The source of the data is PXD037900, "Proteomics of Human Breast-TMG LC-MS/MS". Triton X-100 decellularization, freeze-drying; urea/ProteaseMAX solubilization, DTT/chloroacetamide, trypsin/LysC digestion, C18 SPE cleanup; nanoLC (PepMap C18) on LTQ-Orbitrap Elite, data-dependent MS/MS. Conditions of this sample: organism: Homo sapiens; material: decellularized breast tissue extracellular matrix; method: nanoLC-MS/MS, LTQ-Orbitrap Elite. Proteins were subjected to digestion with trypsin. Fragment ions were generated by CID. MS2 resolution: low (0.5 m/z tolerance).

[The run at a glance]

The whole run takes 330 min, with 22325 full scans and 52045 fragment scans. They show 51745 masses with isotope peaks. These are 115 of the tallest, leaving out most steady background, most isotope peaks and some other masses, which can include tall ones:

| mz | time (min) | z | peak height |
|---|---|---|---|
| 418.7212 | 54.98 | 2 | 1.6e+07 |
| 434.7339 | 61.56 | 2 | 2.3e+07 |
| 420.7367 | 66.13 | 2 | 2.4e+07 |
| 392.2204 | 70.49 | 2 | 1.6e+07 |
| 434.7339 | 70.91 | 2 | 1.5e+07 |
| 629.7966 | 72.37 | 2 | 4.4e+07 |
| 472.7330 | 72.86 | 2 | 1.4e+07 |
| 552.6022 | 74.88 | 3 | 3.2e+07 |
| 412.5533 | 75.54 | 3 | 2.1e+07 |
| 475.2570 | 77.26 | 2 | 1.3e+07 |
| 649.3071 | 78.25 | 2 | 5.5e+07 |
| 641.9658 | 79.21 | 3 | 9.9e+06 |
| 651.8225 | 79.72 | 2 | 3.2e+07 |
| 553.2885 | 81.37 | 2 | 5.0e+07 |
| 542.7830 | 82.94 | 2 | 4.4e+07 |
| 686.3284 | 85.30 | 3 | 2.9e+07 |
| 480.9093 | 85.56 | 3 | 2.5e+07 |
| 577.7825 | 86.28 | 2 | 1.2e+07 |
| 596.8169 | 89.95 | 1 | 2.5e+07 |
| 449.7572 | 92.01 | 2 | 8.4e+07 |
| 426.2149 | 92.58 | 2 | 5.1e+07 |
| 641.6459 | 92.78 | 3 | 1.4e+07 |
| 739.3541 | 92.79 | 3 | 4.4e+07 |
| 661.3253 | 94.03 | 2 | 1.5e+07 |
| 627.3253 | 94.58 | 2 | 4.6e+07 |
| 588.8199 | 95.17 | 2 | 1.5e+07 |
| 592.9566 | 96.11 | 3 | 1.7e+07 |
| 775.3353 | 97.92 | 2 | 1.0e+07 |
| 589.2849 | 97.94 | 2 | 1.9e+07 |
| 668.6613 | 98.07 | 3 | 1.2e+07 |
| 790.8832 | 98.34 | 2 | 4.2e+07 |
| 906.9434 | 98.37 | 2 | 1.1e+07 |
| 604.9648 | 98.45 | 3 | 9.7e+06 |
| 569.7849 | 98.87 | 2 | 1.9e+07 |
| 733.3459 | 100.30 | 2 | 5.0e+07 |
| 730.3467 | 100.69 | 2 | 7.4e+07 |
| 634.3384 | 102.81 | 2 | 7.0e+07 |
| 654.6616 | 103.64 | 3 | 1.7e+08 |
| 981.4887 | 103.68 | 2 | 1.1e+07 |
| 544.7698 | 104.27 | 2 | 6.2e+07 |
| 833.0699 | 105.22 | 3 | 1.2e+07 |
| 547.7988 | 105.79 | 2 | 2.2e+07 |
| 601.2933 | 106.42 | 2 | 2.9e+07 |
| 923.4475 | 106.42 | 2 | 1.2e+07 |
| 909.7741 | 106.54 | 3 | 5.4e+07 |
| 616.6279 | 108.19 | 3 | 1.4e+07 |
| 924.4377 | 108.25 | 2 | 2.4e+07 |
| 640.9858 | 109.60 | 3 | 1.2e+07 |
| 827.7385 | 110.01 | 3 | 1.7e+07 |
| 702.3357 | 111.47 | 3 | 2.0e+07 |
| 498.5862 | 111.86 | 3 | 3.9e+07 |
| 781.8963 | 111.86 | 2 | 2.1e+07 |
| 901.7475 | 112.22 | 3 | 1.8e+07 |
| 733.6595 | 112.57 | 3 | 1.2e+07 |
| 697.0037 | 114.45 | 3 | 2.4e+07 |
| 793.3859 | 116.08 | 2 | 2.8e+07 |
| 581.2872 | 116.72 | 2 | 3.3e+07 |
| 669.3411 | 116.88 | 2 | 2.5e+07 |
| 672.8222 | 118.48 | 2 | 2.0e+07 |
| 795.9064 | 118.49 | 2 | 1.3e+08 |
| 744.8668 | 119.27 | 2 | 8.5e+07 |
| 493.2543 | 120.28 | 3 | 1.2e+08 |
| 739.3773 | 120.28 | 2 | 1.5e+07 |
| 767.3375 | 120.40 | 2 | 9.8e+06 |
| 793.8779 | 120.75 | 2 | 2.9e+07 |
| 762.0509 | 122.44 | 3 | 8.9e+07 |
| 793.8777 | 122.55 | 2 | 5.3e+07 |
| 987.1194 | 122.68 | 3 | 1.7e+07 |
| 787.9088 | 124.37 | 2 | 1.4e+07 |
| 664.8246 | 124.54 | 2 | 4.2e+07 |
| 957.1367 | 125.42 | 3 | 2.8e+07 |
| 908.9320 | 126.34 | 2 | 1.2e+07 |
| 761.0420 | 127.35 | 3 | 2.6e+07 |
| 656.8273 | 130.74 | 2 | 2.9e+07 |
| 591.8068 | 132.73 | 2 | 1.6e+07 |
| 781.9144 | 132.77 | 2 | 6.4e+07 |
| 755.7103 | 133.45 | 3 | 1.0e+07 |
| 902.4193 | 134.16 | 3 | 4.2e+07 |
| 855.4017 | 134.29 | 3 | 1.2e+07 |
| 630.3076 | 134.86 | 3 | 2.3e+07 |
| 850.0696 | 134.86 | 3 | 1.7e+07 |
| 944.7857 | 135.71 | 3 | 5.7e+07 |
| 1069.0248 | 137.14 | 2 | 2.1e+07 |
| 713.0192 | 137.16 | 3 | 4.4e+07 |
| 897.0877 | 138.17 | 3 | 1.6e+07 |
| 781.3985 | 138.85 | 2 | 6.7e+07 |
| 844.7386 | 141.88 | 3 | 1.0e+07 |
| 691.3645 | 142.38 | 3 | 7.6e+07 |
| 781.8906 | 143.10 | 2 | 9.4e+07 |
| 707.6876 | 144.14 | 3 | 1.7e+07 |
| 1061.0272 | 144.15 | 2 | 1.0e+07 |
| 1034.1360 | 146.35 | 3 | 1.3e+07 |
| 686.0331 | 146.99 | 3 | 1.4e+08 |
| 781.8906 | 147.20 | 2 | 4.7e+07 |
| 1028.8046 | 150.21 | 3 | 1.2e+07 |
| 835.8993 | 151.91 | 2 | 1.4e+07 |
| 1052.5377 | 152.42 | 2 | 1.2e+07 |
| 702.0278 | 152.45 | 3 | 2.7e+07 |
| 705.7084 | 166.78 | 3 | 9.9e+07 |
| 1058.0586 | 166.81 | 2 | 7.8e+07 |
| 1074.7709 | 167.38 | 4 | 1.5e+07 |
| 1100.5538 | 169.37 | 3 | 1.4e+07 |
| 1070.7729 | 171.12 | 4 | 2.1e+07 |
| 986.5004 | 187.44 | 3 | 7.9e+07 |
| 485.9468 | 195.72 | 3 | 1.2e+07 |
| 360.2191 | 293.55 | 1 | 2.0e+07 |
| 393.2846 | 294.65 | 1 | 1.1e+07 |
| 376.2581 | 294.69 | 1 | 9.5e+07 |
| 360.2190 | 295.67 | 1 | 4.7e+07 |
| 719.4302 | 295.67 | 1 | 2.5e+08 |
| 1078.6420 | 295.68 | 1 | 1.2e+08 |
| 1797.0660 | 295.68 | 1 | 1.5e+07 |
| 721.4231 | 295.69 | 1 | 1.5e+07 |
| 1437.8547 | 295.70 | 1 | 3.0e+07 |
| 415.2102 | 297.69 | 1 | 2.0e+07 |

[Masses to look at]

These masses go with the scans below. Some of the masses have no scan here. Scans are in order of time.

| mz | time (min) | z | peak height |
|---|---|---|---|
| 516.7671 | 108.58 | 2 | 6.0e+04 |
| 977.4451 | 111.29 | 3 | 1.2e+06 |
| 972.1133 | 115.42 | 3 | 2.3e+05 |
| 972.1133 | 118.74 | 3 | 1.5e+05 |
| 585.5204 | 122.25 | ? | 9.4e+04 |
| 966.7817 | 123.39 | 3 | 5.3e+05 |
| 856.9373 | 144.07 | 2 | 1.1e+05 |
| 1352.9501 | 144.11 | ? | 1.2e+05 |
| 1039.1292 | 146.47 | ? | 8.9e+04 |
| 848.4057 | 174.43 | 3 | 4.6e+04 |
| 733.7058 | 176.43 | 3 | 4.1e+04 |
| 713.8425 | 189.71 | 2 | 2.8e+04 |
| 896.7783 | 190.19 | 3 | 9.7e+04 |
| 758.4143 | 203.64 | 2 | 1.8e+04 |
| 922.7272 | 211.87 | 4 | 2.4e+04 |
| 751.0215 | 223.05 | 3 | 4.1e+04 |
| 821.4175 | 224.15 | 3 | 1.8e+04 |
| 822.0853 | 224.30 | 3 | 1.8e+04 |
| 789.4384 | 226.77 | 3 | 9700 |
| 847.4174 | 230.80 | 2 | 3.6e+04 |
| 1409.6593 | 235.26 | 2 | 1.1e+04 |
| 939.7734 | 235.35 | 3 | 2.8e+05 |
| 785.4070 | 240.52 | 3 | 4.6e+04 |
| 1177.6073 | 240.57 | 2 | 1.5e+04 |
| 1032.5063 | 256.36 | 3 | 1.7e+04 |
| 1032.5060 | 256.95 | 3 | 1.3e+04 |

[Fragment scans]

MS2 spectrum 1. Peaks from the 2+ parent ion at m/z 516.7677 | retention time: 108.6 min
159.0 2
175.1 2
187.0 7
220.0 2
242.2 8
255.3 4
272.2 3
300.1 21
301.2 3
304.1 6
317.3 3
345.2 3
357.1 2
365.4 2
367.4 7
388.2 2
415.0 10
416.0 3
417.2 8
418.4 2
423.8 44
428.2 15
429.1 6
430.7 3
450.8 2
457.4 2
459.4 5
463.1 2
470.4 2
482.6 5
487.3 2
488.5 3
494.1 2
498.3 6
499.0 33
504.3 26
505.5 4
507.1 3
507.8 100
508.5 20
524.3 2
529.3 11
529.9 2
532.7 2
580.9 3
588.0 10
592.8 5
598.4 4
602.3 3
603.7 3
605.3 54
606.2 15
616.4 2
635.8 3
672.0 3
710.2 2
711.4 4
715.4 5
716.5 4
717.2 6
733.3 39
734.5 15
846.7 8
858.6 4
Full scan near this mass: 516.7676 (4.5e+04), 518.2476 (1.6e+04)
Assignments:
mz,ion
175.1,y_1 +R
304.1,y_2 +E
417.2,y_3 +L
504.3,y_4 +S
605.3,y_5 +T
733.3,y_6 +Q
423.8,y_7^2+ +L
187.0,b_2 +DA
300.1,b_3 +L
428.2,b_4 +Q
529.3,b_5 +T
616.4,b_6 +S
715.4,y_6-18
159.0,a_2
272.2,a_3
507.8,precursor-18^2+
508.5,precursor-17^2+
429.1,b_4 M+1
606.2,y_5 M+1
734.5,y_6 M+1
Putative peptide: DALQTSLER (prob. 0.99)

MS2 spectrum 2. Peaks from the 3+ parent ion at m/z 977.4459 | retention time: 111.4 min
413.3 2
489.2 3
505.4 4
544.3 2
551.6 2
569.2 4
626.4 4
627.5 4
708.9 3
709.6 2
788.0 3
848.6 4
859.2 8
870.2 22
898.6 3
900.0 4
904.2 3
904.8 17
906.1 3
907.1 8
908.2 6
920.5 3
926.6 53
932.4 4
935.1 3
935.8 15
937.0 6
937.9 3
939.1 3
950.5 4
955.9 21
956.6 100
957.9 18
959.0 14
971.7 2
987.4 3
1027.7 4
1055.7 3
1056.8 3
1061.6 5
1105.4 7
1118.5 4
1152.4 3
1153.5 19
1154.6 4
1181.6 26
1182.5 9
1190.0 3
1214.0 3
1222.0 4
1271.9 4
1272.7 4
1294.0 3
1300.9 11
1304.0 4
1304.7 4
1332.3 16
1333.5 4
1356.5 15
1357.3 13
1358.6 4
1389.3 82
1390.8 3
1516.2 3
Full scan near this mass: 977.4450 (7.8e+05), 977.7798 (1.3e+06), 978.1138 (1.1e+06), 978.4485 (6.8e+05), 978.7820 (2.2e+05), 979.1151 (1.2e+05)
Assignments:
mz,ion
489.2,y_5
987.4,y_11
708.9,y_15^2+
907.1,y_19^2+
935.8,y_20^2+ +G
1153.5,y_25^2+
1181.6,y_26^2+ +G
1332.3,y_29^2+ +GPM[Oxidation]
569.2,b_6
626.4,b_7 +G
1061.6,b_12
1118.5,b_13 +G
Putative peptide: GPP[Oxidation]GPM[Oxidation]GPPGLAGP[Oxidation]PGESGREGAP[Oxidation]GAEGSP[Oxidation]GR (prob. 0.20); else GP[Oxidation]PGPM[Oxidation]GPPGLAGPP[Oxidation]GESGREGAP[Oxidation]GAEGSP[Oxidation]GR (prob. 0.15); else other (prob. 0.65)
Localization is not certain.

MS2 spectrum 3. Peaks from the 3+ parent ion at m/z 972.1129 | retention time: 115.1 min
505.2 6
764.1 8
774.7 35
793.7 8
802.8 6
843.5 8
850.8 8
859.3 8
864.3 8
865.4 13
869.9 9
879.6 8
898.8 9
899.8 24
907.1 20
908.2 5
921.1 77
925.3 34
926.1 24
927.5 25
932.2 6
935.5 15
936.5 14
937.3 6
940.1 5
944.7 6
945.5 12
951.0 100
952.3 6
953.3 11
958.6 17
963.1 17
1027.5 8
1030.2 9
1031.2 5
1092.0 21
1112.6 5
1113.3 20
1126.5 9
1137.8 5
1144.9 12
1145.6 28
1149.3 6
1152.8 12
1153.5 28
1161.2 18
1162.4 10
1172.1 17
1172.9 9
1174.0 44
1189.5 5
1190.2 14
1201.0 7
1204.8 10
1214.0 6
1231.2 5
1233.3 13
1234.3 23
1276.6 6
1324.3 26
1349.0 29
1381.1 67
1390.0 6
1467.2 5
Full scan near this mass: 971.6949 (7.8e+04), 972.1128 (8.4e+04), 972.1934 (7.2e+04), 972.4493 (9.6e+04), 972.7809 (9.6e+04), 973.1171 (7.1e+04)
Assignments:
mz,ion
843.5,y_9
793.7,y_17^2+
927.5,y_20^2+ +GPP[Oxidation]
963.1,y_21^2+ +A
1144.9,y_25^2+
1174.0,y_26^2+ +G
864.3,y_28^3+ +P[Oxidation]M
1324.3,y_29^2+ +G
1381.1,y_30^2+ +P[Oxidation]
921.1,y_30^3+
1113.3,b_25^2+
1149.3,b_26^2+ +A
859.3,b_10-18
1027.5,b_23-18^2+
1204.8,b_27-18^2+
1233.3,b_28-18^2+
1276.6,b_29-18^2+
898.8,y_19^2+ or b_20-18^2+
953.3,y_31^3+ or y_11-18
Putative peptide: GPP[Oxidation]GP[Oxidation]MGPPGLAGPP[Oxidation]GESGREGAPGAEGSP[Oxidation]GR (prob. 0.15); else GPP[Oxidation]GPMGPP[Oxidation]GLAGPPGESGREGAP[Oxidation]GAEGSP[Oxidation]GR (prob. 0.05); else GPP[Oxidation]GP[Oxidation]MGPPGLAGPP[Oxidation]GESGREGAP[Oxidation]GAEGSPGR (prob. 0.05); else other (prob. 0.75)
Localization is not certain.

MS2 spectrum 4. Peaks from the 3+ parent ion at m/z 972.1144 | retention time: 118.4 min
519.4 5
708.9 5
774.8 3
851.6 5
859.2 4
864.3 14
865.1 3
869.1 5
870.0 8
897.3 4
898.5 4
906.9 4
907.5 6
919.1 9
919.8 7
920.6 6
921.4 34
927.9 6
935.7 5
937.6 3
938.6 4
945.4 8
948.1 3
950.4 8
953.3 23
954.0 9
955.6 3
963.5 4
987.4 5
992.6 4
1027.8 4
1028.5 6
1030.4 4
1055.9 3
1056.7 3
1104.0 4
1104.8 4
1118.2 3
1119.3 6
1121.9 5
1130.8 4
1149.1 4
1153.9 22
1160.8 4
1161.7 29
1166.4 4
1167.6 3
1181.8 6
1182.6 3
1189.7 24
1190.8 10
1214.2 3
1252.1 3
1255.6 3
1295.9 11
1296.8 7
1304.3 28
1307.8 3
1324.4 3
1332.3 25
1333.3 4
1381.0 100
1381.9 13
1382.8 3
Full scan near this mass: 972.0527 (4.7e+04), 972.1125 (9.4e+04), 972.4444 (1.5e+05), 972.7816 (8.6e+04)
Assignments:
mz,ion
987.4,y_11
906.9,y_19^2+
1189.7,y_26^2+
1332.3,y_29^2+ +GPM
1381.0,y_30^2+ +P
953.3,y_31^3+ +P
1149.1,b_26^2+
Putative peptide: GPPGPMGP[Oxidation]PGLAGPP[Oxidation]GESGREGAP[Oxidation]GAEGSP[Oxidation]GR (prob. 0.30); else GPPGPMGPP[Oxidation]GLAGP[Oxidation]PGESGREGAP[Oxidation]GAEGSP[Oxidation]GR (prob. 0.05); else other (prob. 0.65)
Localization is not certain.

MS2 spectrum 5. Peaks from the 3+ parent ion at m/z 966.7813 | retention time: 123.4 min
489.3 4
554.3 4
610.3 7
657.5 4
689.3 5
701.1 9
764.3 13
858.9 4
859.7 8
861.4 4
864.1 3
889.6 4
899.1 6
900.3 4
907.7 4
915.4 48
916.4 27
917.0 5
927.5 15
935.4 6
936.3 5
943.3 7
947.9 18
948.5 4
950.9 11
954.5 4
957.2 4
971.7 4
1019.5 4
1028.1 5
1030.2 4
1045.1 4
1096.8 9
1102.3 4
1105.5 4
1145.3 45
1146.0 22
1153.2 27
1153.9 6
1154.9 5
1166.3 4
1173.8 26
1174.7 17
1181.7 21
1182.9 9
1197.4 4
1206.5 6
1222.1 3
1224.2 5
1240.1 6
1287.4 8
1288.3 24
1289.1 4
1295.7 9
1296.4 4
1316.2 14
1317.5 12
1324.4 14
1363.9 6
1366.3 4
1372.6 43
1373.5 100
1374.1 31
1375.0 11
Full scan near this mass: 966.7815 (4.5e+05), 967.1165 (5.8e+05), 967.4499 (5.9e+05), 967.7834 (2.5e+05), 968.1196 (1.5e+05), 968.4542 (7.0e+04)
Assignments:
mz,ion
489.3,y_5
701.1,y_15^2+
899.1,y_19^2+
927.5,y_20^2+ +G
1145.3,y_25^2+
1173.8,y_26^2+ +G
1287.4,y_28^2+ +PM
1316.2,y_29^2+ +G
1372.6,y_30^2+ +P[Oxidation]
915.4,y_30^3+
947.9,y_31^3+ +P
610.3,b_7
861.4,b_10 +PPG
1105.5,b_25^2+
1181.7,b_14-18
1096.8,y_24^2+ or b_25-18^2+
1182.9,b_14-18 M+1
Putative peptide: GPP[Oxidation]GPMGPPGLAGPP[Oxidation]GESGREGAPGAEGSP[Oxidation]GR (prob. 0.50); else other (prob. 0.50)

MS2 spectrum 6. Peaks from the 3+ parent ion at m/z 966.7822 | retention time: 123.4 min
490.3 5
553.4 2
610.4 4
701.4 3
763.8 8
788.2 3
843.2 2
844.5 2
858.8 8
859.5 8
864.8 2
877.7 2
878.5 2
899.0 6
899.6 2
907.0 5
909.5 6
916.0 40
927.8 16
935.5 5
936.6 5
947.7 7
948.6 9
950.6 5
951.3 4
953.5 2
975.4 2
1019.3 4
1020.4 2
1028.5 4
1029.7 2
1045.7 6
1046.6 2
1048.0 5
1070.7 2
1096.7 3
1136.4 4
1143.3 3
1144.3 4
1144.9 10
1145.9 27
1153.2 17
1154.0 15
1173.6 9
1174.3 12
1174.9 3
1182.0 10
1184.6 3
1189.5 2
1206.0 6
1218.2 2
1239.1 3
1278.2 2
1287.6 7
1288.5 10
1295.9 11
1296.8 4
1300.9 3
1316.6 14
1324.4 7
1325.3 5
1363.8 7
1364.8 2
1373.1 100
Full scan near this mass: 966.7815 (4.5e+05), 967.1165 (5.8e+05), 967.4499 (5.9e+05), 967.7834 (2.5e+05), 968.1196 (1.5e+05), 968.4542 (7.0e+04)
Assignments:
mz,ion
859.5,y_9
899.0,y_19^2+
927.8,y_20^2+ +G
1048.0,y_23^2+ +GLA
1144.9,y_25^2+ +PP
763.8,y_25^3+
1173.6,y_26^2+ +G
1239.1,y_27^2+ +M
1287.6,y_28^2+ +P
1373.1,y_30^2+ +P[Oxidation]G
553.4,b_6
610.4,b_7 +G
Putative peptide: GPP[Oxidation]GPMGPPGLAGPPGESGREGAP[Oxidation]GAEGSP[Oxidation]GR (prob. 0.20); else GPP[Oxidation]GPMGPPGLAGPP[Oxidation]GESGREGAPGAEGSP[Oxidation]GR (prob. 0.05); else GPP[Oxidation]GPMGPPGLAGPP[Oxidation]GESGREGAP[Oxidation]GAEGSPGR (prob. 0.05); else other (prob. 0.70)
Localization is not certain.

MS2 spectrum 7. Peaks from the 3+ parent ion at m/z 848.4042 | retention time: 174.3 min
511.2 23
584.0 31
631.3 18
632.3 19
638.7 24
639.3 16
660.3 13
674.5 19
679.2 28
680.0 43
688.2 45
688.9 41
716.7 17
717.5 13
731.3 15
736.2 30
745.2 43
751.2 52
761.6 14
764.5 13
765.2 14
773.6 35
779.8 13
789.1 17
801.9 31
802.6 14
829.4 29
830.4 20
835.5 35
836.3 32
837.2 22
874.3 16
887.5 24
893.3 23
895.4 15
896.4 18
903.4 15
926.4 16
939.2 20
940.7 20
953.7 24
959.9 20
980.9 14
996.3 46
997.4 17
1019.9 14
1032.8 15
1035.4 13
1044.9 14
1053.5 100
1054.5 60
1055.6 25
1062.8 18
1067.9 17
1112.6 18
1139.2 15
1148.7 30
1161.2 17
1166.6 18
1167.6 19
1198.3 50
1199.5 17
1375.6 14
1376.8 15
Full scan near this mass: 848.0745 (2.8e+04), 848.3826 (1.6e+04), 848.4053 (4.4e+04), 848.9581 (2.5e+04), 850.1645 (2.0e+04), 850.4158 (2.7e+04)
Assignments:
mz,ion
751.2,y_6
939.2,y_8 +ST
996.3,y_9 +G
1053.5,y_10 +G
1166.6,y_11 +L
584.0,y_11^2+
638.7,b_11^2+
1375.6,b_12 +V
688.2,b_12^2+
745.2,b_13^2+ +L
773.6,b_14^2+ +G
801.9,b_15^2+ +G
953.7,b_18^2+ +STD
1148.7,b_21^2+ +NEF
1198.3,b_22^2+ +V
1035.4,y_10-18
997.4,y_9 M+1
1054.5,y_10 M+1
1376.8,b_12 M+1
Putative peptide: LNDDFADRDTIVLGGSTDNEFVK picked at isotope +2 (prob. 0.50); else LN[Deamidated]DDFADRDTIVLGGSTDNEFVK picked at isotope +1 (prob. 0.40)
The 1 Da shift has two readings: isotope or deamidation.

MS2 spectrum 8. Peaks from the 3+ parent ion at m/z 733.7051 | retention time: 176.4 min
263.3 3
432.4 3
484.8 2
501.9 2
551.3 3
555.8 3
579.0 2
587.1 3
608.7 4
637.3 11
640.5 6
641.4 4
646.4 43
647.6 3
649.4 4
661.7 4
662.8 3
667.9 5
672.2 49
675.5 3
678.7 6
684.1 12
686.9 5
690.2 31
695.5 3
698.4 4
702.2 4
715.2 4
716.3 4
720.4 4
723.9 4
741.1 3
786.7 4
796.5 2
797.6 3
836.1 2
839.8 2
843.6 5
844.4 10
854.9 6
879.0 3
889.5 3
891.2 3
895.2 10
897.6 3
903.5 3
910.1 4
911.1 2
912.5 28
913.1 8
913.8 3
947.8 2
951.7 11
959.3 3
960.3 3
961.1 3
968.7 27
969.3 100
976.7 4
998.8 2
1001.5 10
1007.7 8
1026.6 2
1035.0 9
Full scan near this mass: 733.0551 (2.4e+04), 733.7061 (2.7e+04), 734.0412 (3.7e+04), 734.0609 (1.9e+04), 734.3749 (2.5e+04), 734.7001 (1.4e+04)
Assignments: -
Putative peptide: no peptide assigned

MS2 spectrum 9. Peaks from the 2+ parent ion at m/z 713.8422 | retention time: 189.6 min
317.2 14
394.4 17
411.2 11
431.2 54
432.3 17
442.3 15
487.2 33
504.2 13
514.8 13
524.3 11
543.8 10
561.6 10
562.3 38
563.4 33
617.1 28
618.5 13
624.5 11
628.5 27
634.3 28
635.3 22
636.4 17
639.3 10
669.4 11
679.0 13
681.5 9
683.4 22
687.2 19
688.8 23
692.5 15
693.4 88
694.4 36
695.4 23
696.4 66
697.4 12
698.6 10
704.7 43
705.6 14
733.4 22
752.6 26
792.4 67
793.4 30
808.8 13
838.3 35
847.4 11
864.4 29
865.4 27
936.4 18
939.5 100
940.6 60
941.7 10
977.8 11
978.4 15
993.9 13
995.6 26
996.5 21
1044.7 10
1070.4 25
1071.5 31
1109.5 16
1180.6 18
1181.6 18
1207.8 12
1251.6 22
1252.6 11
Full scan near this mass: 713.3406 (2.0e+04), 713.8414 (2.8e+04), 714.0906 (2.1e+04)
Assignments:
mz,ion
317.2,y_3 +AAR
431.2,y_4 +N
562.3,y_5 +M
693.4,y_6 +M
792.4,y_7 +V
939.5,y_8 +F
1070.4,y_9 +M
628.5,y_11^2+ +NA
487.2,b_5
634.3,b_6 +F
733.4,b_7 +V
864.4,b_8 +M
1109.5,b_10 +MN
1180.6,b_11 +A
1251.6,b_12 +A
847.4,b_8-17
978.4,b_9-17
704.7,precursor-18^2+
432.3,y_4 M+1
694.4,y_6 M+1
793.4,y_7 M+1
940.6,y_8 M+1
1252.6,b_12 M+1
Putative peptide: GLNAMFVMMNAAR picked at isotope +1 (prob. 0.99)

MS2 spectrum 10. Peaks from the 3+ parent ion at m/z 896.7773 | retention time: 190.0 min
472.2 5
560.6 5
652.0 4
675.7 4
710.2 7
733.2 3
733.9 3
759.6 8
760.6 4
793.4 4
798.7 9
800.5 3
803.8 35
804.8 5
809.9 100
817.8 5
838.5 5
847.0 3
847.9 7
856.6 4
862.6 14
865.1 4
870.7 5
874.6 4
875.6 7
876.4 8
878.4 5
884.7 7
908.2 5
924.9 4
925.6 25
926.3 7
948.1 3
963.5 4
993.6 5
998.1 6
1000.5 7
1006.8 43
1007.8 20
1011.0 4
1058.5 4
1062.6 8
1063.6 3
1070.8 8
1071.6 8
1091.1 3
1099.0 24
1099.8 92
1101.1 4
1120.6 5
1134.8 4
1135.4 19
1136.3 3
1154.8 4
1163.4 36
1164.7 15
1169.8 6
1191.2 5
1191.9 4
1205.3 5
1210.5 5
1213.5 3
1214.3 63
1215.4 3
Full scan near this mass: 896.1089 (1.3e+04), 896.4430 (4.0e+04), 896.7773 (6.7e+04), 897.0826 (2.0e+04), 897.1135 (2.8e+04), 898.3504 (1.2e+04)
Assignments:
mz,ion
1120.6,y_9
759.6,y_13^2+
874.6,y_15^2+ +DD
1006.8,y_17^2+ +YT
1070.8,y_18^2+ +Q
1099.0,y_19^2+ +G
1163.4,y_21^2+ +GA
Putative peptide: FLTGAGQYTDDVVQAHQSYAVFLR picked at isotope +2 (prob. 0.85); else FLTGAGQYTDDVVQ[Deamidated]AHQSYAVFLR picked at isotope +1 (prob. 0.10)
The 1 Da shift has two readings: isotope or deamidation.

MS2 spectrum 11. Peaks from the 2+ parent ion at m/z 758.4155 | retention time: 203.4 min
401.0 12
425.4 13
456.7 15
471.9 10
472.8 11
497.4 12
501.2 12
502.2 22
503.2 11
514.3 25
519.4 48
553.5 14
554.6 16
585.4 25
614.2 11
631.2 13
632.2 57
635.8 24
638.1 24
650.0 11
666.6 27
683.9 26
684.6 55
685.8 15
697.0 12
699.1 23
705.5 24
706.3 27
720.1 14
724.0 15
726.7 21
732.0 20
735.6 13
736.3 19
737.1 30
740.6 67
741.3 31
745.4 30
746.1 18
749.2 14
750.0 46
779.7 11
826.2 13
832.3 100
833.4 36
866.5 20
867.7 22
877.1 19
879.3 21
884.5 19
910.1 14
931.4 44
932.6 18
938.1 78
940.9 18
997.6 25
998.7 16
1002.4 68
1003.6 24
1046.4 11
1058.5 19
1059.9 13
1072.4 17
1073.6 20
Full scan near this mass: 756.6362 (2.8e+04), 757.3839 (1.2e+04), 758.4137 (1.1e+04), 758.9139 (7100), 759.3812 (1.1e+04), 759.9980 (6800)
Assignments:
mz,ion
519.4,y_4
632.2,y_5 +L
745.4,y_6 +I
832.3,y_7 +S
931.4,y_8 +V
1002.4,y_9 +A
1073.6,y_10 +A
514.3,b_5
585.4,b_6 +A
684.6,b_7 +V
884.5,b_9 +SI
997.6,b_10 +L
866.5,b_9-18
833.4,y_7 M+1
932.6,y_8 M+1
998.7,b_10 M+1
1003.6,y_9 M+1
Putative peptide: LDITAAVSILQEDK (prob. 0.99)

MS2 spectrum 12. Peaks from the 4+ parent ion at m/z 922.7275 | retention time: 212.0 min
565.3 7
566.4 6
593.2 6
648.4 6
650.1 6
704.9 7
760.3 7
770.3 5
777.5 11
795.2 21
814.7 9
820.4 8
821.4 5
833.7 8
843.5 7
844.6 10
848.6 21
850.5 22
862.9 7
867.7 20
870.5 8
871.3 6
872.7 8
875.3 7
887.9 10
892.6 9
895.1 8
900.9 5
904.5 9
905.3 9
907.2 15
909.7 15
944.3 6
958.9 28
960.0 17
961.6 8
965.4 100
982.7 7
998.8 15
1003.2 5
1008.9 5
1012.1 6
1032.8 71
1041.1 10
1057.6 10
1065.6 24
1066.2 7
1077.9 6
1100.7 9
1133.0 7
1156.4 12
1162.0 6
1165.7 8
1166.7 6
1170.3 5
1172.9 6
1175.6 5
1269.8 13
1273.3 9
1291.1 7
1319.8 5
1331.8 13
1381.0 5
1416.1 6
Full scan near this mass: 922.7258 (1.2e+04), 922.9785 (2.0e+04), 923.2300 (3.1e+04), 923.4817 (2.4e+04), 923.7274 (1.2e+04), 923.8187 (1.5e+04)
Assignments:
mz,ion
814.7,y_8
1269.8,y_12
909.7,y_17^2+
895.1,y_25^3+
965.4,y_28^3+ +PGG
593.2,b_6
892.6,b_9 +TTP
887.9,b_26^3+
1381.0,b_27^2+ +V
1057.6,b_31^3+
777.5,b_8-18
1032.8,y_30^3+ or b_21-18^2+
Putative peptide: GFSSDVTTPGGPVHLSLAFNPSHLEIVNPVVEGSVK (prob. 0.99)

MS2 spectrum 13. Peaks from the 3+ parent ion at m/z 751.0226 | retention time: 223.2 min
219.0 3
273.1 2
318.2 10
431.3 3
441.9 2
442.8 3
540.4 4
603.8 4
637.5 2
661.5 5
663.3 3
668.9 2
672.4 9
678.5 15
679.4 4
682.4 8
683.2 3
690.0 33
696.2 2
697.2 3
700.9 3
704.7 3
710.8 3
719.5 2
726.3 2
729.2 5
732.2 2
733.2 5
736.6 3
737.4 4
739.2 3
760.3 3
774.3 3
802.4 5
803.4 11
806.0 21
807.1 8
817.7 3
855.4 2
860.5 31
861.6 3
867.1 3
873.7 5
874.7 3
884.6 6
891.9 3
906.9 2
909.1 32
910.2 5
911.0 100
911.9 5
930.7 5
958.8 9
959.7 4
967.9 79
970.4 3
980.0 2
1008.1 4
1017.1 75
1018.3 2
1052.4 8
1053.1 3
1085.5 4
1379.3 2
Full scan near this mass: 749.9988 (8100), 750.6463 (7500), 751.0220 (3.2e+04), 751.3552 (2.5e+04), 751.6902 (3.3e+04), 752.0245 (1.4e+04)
Assignments:
mz,ion
540.4,y_4
661.5,y_11^2+
690.0,y_12^2+ +G
860.5,y_15^2+ +DIL
911.0,y_16^2+ +T
967.9,y_17^2+ +L
1017.1,y_18^2+ +V
678.5,y_18^3+
1052.4,y_19^2+ +A
318.2,b_3 +FAV
431.3,b_4 +L
873.7,b_8
930.7,b_9 +G
958.8,y_17-18^2+
874.7,b_8 M+1
Putative peptide: FAVLTDILGDEDHLGDMDFK (prob. 0.98)

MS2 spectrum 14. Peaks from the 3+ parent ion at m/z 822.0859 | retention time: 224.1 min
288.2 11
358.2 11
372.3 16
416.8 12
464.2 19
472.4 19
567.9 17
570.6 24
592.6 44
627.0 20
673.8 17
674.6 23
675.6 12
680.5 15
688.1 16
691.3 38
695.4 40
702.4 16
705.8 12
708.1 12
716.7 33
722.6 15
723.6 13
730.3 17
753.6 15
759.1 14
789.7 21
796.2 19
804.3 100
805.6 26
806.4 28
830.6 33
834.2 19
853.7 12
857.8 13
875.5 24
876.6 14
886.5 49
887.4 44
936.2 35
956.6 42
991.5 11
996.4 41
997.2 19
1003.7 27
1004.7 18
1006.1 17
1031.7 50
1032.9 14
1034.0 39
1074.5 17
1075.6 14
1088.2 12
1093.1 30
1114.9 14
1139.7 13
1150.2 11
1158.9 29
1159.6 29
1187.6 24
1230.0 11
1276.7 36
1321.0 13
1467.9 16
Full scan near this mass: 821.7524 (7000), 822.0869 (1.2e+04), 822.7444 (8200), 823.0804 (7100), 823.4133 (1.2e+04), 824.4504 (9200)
Assignments:
mz,ion
464.2,y_4
592.6,y_5 +Q
691.3,y_6 +V
804.3,y_7 +I
875.5,y_8 +A
1003.7,y_9 +Q
1074.5,y_10 +A
1187.6,y_11 +L
996.4,y_20^2+
1031.7,y_21^2+ +A
1088.2,y_22^2+ +I
288.2,b_3 +TAD
886.5,b_19^2+
936.2,b_20^2+ +V
1093.1,b_23^2+ +QEG
1158.9,b_24^2+ +M
730.3,b_16^2+ or y_14^2+
876.6,y_8 M+1
1004.7,y_9 M+1
Putative peptide: TADIAGDGTTTATVLAQAIVQEGMK picked at isotope +2 (prob. 0.99)

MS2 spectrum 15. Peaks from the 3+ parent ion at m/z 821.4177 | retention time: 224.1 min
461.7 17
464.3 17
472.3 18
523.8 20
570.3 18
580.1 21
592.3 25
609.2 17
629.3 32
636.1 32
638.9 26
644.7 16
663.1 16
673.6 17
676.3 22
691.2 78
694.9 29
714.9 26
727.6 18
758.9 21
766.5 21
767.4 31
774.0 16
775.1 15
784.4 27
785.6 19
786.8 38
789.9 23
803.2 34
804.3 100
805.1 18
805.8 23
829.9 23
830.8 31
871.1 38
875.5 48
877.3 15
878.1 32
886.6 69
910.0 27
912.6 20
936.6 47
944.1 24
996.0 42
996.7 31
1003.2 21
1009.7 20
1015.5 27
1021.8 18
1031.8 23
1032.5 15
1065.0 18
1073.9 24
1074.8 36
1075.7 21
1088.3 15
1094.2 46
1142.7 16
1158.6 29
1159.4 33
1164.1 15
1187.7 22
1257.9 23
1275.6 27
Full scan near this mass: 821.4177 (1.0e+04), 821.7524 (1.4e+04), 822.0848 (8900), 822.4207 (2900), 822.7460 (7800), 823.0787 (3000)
Assignments:
mz,ion
464.3,y_4
592.3,y_5 +Q
691.2,y_6 +V
804.3,y_7 +I
875.5,y_8 +A
1074.8,y_10 +AQ
1187.7,y_11 +L
830.8,y_16^2+
910.0,y_18^2+ +GT
996.0,y_20^2+ +GD
1031.8,y_21^2+ +A
1088.3,y_22^2+ +I
472.3,b_5
1275.6,b_14
829.9,b_18^2+
886.6,b_19^2+ +I
784.4,b_9-18
629.3,b_14-18^2+
1158.6,b_24^2+ or b_13-18
805.1,y_7 M+1
1075.7,y_10 M+1
Putative peptide: TADIAGDGTTTATVLAQAIVQEGMK (prob. 0.99)

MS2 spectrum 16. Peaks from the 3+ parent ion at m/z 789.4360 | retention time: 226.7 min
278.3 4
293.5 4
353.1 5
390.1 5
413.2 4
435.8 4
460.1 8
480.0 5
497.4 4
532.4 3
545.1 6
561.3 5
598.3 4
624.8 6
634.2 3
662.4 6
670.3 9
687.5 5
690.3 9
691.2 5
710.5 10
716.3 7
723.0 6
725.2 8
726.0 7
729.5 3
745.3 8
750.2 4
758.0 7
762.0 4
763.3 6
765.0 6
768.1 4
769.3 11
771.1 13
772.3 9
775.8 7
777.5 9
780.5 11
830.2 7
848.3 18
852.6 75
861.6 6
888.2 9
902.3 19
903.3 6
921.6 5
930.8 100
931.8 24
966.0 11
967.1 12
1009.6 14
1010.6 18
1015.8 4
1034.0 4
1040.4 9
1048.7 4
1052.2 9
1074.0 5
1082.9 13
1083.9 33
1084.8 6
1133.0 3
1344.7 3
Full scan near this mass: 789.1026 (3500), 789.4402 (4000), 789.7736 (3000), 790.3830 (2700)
Assignments:
mz,ion
460.1,y_4
852.6,y_15^2+
902.3,y_16^2+ +V
930.8,y_17^2+ +G
966.0,y_18^2+ +A
1009.6,y_19^2+ +S
1082.9,y_20^2+ +F
662.4,b_7
Putative peptide: VTFSAGVPTVWLGLLQHVQANK picked at isotope +1 (prob. 0.90)

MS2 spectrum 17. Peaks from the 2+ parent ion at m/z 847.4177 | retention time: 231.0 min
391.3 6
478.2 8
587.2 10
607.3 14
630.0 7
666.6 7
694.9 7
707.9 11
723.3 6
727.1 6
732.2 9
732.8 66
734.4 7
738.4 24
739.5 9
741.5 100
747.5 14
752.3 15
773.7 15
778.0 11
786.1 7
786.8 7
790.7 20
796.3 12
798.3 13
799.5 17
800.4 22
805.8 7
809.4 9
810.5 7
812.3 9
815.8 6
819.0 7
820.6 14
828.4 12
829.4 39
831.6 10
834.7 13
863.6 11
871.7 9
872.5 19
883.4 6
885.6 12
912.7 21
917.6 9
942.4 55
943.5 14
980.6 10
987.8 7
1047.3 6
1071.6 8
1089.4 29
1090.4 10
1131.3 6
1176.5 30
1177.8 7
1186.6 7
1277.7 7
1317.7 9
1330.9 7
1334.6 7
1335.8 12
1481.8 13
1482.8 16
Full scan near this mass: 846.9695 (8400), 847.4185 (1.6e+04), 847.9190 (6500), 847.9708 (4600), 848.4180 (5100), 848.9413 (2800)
Assignments:
mz,ion
391.3,y_3 +MLK
478.2,y_4 +S
607.3,y_5 +E
738.4,y_6 +M
942.4,y_8 +GF
1089.4,y_9 +F
1176.5,y_10 +S
1334.6,y_12 +GT
1481.8,y_13 +F
741.5,y_13^2+
752.3,b_7
809.4,b_8 +G
587.2,b_6-18
734.4,b_7-18
739.5,y_6 M+1
943.5,y_8 M+1
1090.4,y_9 M+1
Putative peptide: VIFGTSFGFMESMLK (prob. 0.99)

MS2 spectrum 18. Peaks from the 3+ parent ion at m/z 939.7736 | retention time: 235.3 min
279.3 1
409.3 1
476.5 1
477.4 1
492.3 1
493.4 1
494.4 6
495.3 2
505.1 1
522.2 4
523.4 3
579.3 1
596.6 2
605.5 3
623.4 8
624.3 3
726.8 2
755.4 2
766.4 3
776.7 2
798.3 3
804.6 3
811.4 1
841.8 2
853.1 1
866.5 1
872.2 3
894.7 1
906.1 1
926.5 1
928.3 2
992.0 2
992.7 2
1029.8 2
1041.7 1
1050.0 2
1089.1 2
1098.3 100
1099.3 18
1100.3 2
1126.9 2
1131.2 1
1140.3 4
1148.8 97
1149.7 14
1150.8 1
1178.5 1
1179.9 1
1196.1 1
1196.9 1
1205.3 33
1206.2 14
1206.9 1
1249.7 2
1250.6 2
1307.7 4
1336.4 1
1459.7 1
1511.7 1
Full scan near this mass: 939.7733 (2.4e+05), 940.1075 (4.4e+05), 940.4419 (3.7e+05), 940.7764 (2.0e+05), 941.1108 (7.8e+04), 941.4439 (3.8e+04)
Assignments:
mz,ion
755.4,y_14^2+
1148.8,y_22^2+
766.4,y_22^3+
1205.3,y_23^2+ +I
872.2,y_25^3+ +GF
522.2,b_5
494.4,a_5
623.4,y_6 or b_6
1098.3,y_21^2+ or b_21^2+
Putative peptide: GFGFITPDDGGEDLFAHFSAINSAGFK (prob. 0.85); else other (prob. 0.15)

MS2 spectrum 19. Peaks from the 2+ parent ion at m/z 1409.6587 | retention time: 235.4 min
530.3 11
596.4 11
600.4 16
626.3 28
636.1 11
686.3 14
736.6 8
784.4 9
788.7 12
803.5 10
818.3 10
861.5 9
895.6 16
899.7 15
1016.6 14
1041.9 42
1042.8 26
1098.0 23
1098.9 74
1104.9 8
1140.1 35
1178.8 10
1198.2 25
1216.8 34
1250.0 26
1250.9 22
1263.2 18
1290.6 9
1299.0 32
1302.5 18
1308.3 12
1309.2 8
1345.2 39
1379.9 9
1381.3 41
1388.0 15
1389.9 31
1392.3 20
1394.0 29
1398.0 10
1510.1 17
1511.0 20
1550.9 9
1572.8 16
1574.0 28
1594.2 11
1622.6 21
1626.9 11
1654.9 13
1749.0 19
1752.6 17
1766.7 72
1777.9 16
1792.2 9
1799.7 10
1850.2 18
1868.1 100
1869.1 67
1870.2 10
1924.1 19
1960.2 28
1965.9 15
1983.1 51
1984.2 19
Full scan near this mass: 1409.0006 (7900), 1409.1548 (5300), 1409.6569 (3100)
Assignments:
mz,ion
736.6,y_7
1041.9,y_10 +FSA
1178.8,y_11 +H
1250.0,y_12 +A
1510.1,y_14 +LF
1868.1,y_18
1983.1,y_19 +D
1924.1,b_18
1379.9,y_13-17
1290.6,b_13-18
1550.9,b_15-18
1042.8,y_10 M+1
1250.9,y_12 M+1
1869.1,y_18 M+1
1984.2,y_19 M+1
Putative peptide: GFGFITPDDGGEDLFAHFSAINSAGFK picked at isotope +1 (prob. 0.50); else GFGFITPDDGGEDLFAHFSAINASGFK picked at isotope +1 (prob. 0.40)
The fragments do not clearly separate these candidates.

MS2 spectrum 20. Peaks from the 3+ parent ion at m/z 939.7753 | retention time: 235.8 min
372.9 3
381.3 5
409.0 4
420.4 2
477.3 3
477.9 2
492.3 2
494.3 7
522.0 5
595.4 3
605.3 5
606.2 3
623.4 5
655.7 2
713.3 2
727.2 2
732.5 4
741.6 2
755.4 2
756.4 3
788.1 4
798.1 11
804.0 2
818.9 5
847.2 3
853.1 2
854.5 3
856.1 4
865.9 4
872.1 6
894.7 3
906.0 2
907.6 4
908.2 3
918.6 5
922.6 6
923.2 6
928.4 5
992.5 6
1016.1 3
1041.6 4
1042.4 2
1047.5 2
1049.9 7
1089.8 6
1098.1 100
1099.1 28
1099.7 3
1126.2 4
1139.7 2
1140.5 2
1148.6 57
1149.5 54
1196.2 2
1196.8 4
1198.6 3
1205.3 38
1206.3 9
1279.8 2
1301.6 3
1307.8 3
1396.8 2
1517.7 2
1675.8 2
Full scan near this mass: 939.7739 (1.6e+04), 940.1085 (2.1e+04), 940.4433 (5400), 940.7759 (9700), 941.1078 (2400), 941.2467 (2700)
The same precursor as scan 18 and at about the same time. The peaks in common include scan 18's y_14^2+, y_22^2+ and y_23^2+.
Assignments:
mz,ion
894.7,y_9
1396.8,y_13
755.4,y_14^2+ +L
906.0,y_17^2+ +GED
1148.6,y_22^2+
1205.3,y_23^2+ +I
1198.6,b_23^2+
492.3,y_5-17
798.1,y_23-18^3+
1098.1,y_21^2+ or b_21^2+
Putative peptide: GFGFITPDDGGEDLFAHFSAINSAGFK (prob. 0.90)

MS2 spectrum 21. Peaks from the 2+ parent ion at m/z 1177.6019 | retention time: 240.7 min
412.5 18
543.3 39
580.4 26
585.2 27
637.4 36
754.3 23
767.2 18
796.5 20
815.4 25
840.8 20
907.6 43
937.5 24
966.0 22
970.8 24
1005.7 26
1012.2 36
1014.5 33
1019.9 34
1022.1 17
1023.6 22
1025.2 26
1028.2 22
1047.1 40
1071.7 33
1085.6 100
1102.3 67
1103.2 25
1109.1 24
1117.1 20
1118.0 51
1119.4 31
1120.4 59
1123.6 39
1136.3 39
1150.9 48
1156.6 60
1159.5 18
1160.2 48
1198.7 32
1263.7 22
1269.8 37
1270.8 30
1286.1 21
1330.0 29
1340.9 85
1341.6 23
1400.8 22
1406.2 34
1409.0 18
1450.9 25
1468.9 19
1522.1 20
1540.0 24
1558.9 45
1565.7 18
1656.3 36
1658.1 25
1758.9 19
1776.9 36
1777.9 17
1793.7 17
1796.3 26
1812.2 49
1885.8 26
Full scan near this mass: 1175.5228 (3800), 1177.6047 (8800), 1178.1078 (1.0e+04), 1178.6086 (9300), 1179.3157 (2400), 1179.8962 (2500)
Assignments:
mz,ion
543.3,y_5
815.4,y_8 +NSA
1014.5,y_10 +QA
1085.6,y_11 +A
1198.7,y_12 +L
1400.8,y_14 +AM
1558.9,y_16 +GT
796.5,b_7
1156.6,b_11
1269.8,b_12 +L
1468.9,b_14 +AQ
1540.0,b_15 +A
580.4,b_5-17
937.5,b_9-17
1450.9,b_14-18
1270.8,b_12 M+1
Putative peptide: QNILQQAGTAMLAQANSAPNSIL (prob. 0.90)

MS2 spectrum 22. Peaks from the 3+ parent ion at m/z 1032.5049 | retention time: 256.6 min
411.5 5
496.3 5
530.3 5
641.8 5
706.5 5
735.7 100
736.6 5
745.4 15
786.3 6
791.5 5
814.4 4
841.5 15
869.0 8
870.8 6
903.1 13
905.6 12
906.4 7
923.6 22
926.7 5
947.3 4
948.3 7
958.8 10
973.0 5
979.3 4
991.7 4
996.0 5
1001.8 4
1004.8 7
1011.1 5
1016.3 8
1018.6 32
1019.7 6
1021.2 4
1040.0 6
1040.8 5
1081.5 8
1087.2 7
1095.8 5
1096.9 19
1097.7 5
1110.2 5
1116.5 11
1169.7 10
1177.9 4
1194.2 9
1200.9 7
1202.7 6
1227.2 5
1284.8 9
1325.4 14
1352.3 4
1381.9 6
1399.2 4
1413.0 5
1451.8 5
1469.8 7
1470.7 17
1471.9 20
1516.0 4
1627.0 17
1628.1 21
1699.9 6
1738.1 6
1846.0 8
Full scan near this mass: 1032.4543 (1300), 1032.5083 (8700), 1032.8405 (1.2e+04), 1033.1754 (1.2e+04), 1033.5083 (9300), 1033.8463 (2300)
Assignments:
mz,ion
496.3,y_8^2+
1469.8,y_13
735.7,y_13^2+
1169.7,y_21^2+
1227.2,y_22^2+ +D
530.3,b_5
905.6,b_8 +IDF
1018.6,b_9 +L
1202.7,b_11 +PS
1627.0,b_15
745.4,y_6-18
1451.8,y_13-18
1087.2,y_20-18^2+
906.4,b_8 M+1
1019.7,b_9 M+1
1628.1,b_15 M+1
Putative peptide: MLDAVIDFLPSPVDIPPVQGIDENDEEK (prob. 0.90)

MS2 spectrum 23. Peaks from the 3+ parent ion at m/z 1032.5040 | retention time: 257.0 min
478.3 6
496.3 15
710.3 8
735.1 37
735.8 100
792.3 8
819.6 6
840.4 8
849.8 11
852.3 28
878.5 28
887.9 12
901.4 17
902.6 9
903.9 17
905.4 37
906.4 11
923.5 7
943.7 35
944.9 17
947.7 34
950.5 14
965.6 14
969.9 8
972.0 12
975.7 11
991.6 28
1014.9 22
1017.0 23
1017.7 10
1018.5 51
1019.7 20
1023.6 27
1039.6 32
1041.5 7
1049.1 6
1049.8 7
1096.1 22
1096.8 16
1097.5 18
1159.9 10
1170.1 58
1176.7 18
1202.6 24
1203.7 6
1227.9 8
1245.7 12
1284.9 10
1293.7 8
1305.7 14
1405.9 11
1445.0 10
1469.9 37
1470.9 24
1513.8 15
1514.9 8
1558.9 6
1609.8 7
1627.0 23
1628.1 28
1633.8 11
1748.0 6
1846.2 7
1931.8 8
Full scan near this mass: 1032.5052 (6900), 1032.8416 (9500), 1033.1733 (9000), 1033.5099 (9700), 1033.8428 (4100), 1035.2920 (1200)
Same precursor as scan 22 and at about the same time. Recurring here: scan 22's b_8, b_9, b_11, b_15, y_8^2+, y_13, y_13^2+ and y_21^2+.
Assignments:
mz,ion
878.5,y_7
991.6,y_8 +I
496.3,y_8^2+
1176.7,y_10 +QG
1469.9,y_13 +PPV
735.8,y_13^2+
792.3,y_14^2+ +I
849.8,y_15^2+ +D
947.7,y_17^2+ +PV
1039.6,y_19^2+ +PS
1096.1,y_20^2+ +L
1170.1,y_21^2+ +F
905.4,b_8
1018.5,b_9 +L
1202.6,b_11 +PS
1513.8,b_14 +PVD
1627.0,b_15 +I
840.4,y_15-18^2+
906.4,b_8 M+1
1203.7,b_11 M+1
1470.9,y_13 M+1
1514.9,b_14 M+1
1628.1,b_15 M+1
Putative peptide: MLDAVIDFLPSPVDIPPVQGIDENDEEK (prob. 0.90)

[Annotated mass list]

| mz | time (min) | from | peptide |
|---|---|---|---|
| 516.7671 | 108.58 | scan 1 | DALQTSLER |
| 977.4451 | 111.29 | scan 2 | GPP[Oxidation]GPM[Oxidation]GPPGLAGP[Oxidation]PGESGREGAP[Oxidation]GAEGSP[Oxidation]GR (only a guess) |
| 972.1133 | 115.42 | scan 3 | GPP[Oxidation]GP[Oxidation]MGPPGLAGPP[Oxidation]GESGREGAPGAEGSP[Oxidation]GR (only a guess) |
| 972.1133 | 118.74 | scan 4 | GPPGPMGP[Oxidation]PGLAGPP[Oxidation]GESGREGAP[Oxidation]GAEGSP[Oxidation]GR (only a guess) |
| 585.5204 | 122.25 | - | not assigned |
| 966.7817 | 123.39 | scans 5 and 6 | GPP[Oxidation]GPMGPPGLAGPP[Oxidation]GESGREGAPGAEGSP[Oxidation]GR (uncertain) |
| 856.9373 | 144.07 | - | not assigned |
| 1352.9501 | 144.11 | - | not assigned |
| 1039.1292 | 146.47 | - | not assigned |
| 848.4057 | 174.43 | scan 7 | LNDDFADRDTIVLGGSTDNEFVK picked at isotope +2 (uncertain) |
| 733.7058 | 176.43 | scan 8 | not assigned |
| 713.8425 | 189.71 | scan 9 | GLNAMFVMMNAAR picked at isotope +1 |
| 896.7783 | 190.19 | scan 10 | FLTGAGQYTDDVVQAHQSYAVFLR picked at isotope +2 |
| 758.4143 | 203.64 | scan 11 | LDITAAVSILQEDK |
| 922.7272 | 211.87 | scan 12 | GFSSDVTTPGGPVHLSLAFNPSHLEIVNPVVEGSVK |
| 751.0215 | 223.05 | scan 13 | FAVLTDILGDEDHLGDMDFK |
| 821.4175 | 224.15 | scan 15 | TADIAGDGTTTATVLAQAIVQEGMK |
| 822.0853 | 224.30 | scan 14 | TADIAGDGTTTATVLAQAIVQEGMK picked at isotope +2 |
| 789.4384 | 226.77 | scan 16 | VTFSAGVPTVWLGLLQHVQANK picked at isotope +1 |
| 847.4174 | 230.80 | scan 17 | VIFGTSFGFMESMLK |
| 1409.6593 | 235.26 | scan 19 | GFGFITPDDGGEDLFAHFSAINSAGFK picked at isotope +1 (only a guess) |
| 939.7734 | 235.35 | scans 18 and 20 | GFGFITPDDGGEDLFAHFSAINSAGFK |
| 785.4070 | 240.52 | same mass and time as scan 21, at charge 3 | QNILQQAGTAMLAQANSAPNSIL |
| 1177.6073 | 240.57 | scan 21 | QNILQQAGTAMLAQANSAPNSIL |
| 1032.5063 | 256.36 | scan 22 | MLDAVIDFLPSPVDIPPVQGIDENDEEK |
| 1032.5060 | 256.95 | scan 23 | MLDAVIDFLPSPVDIPPVQGIDENDEEK |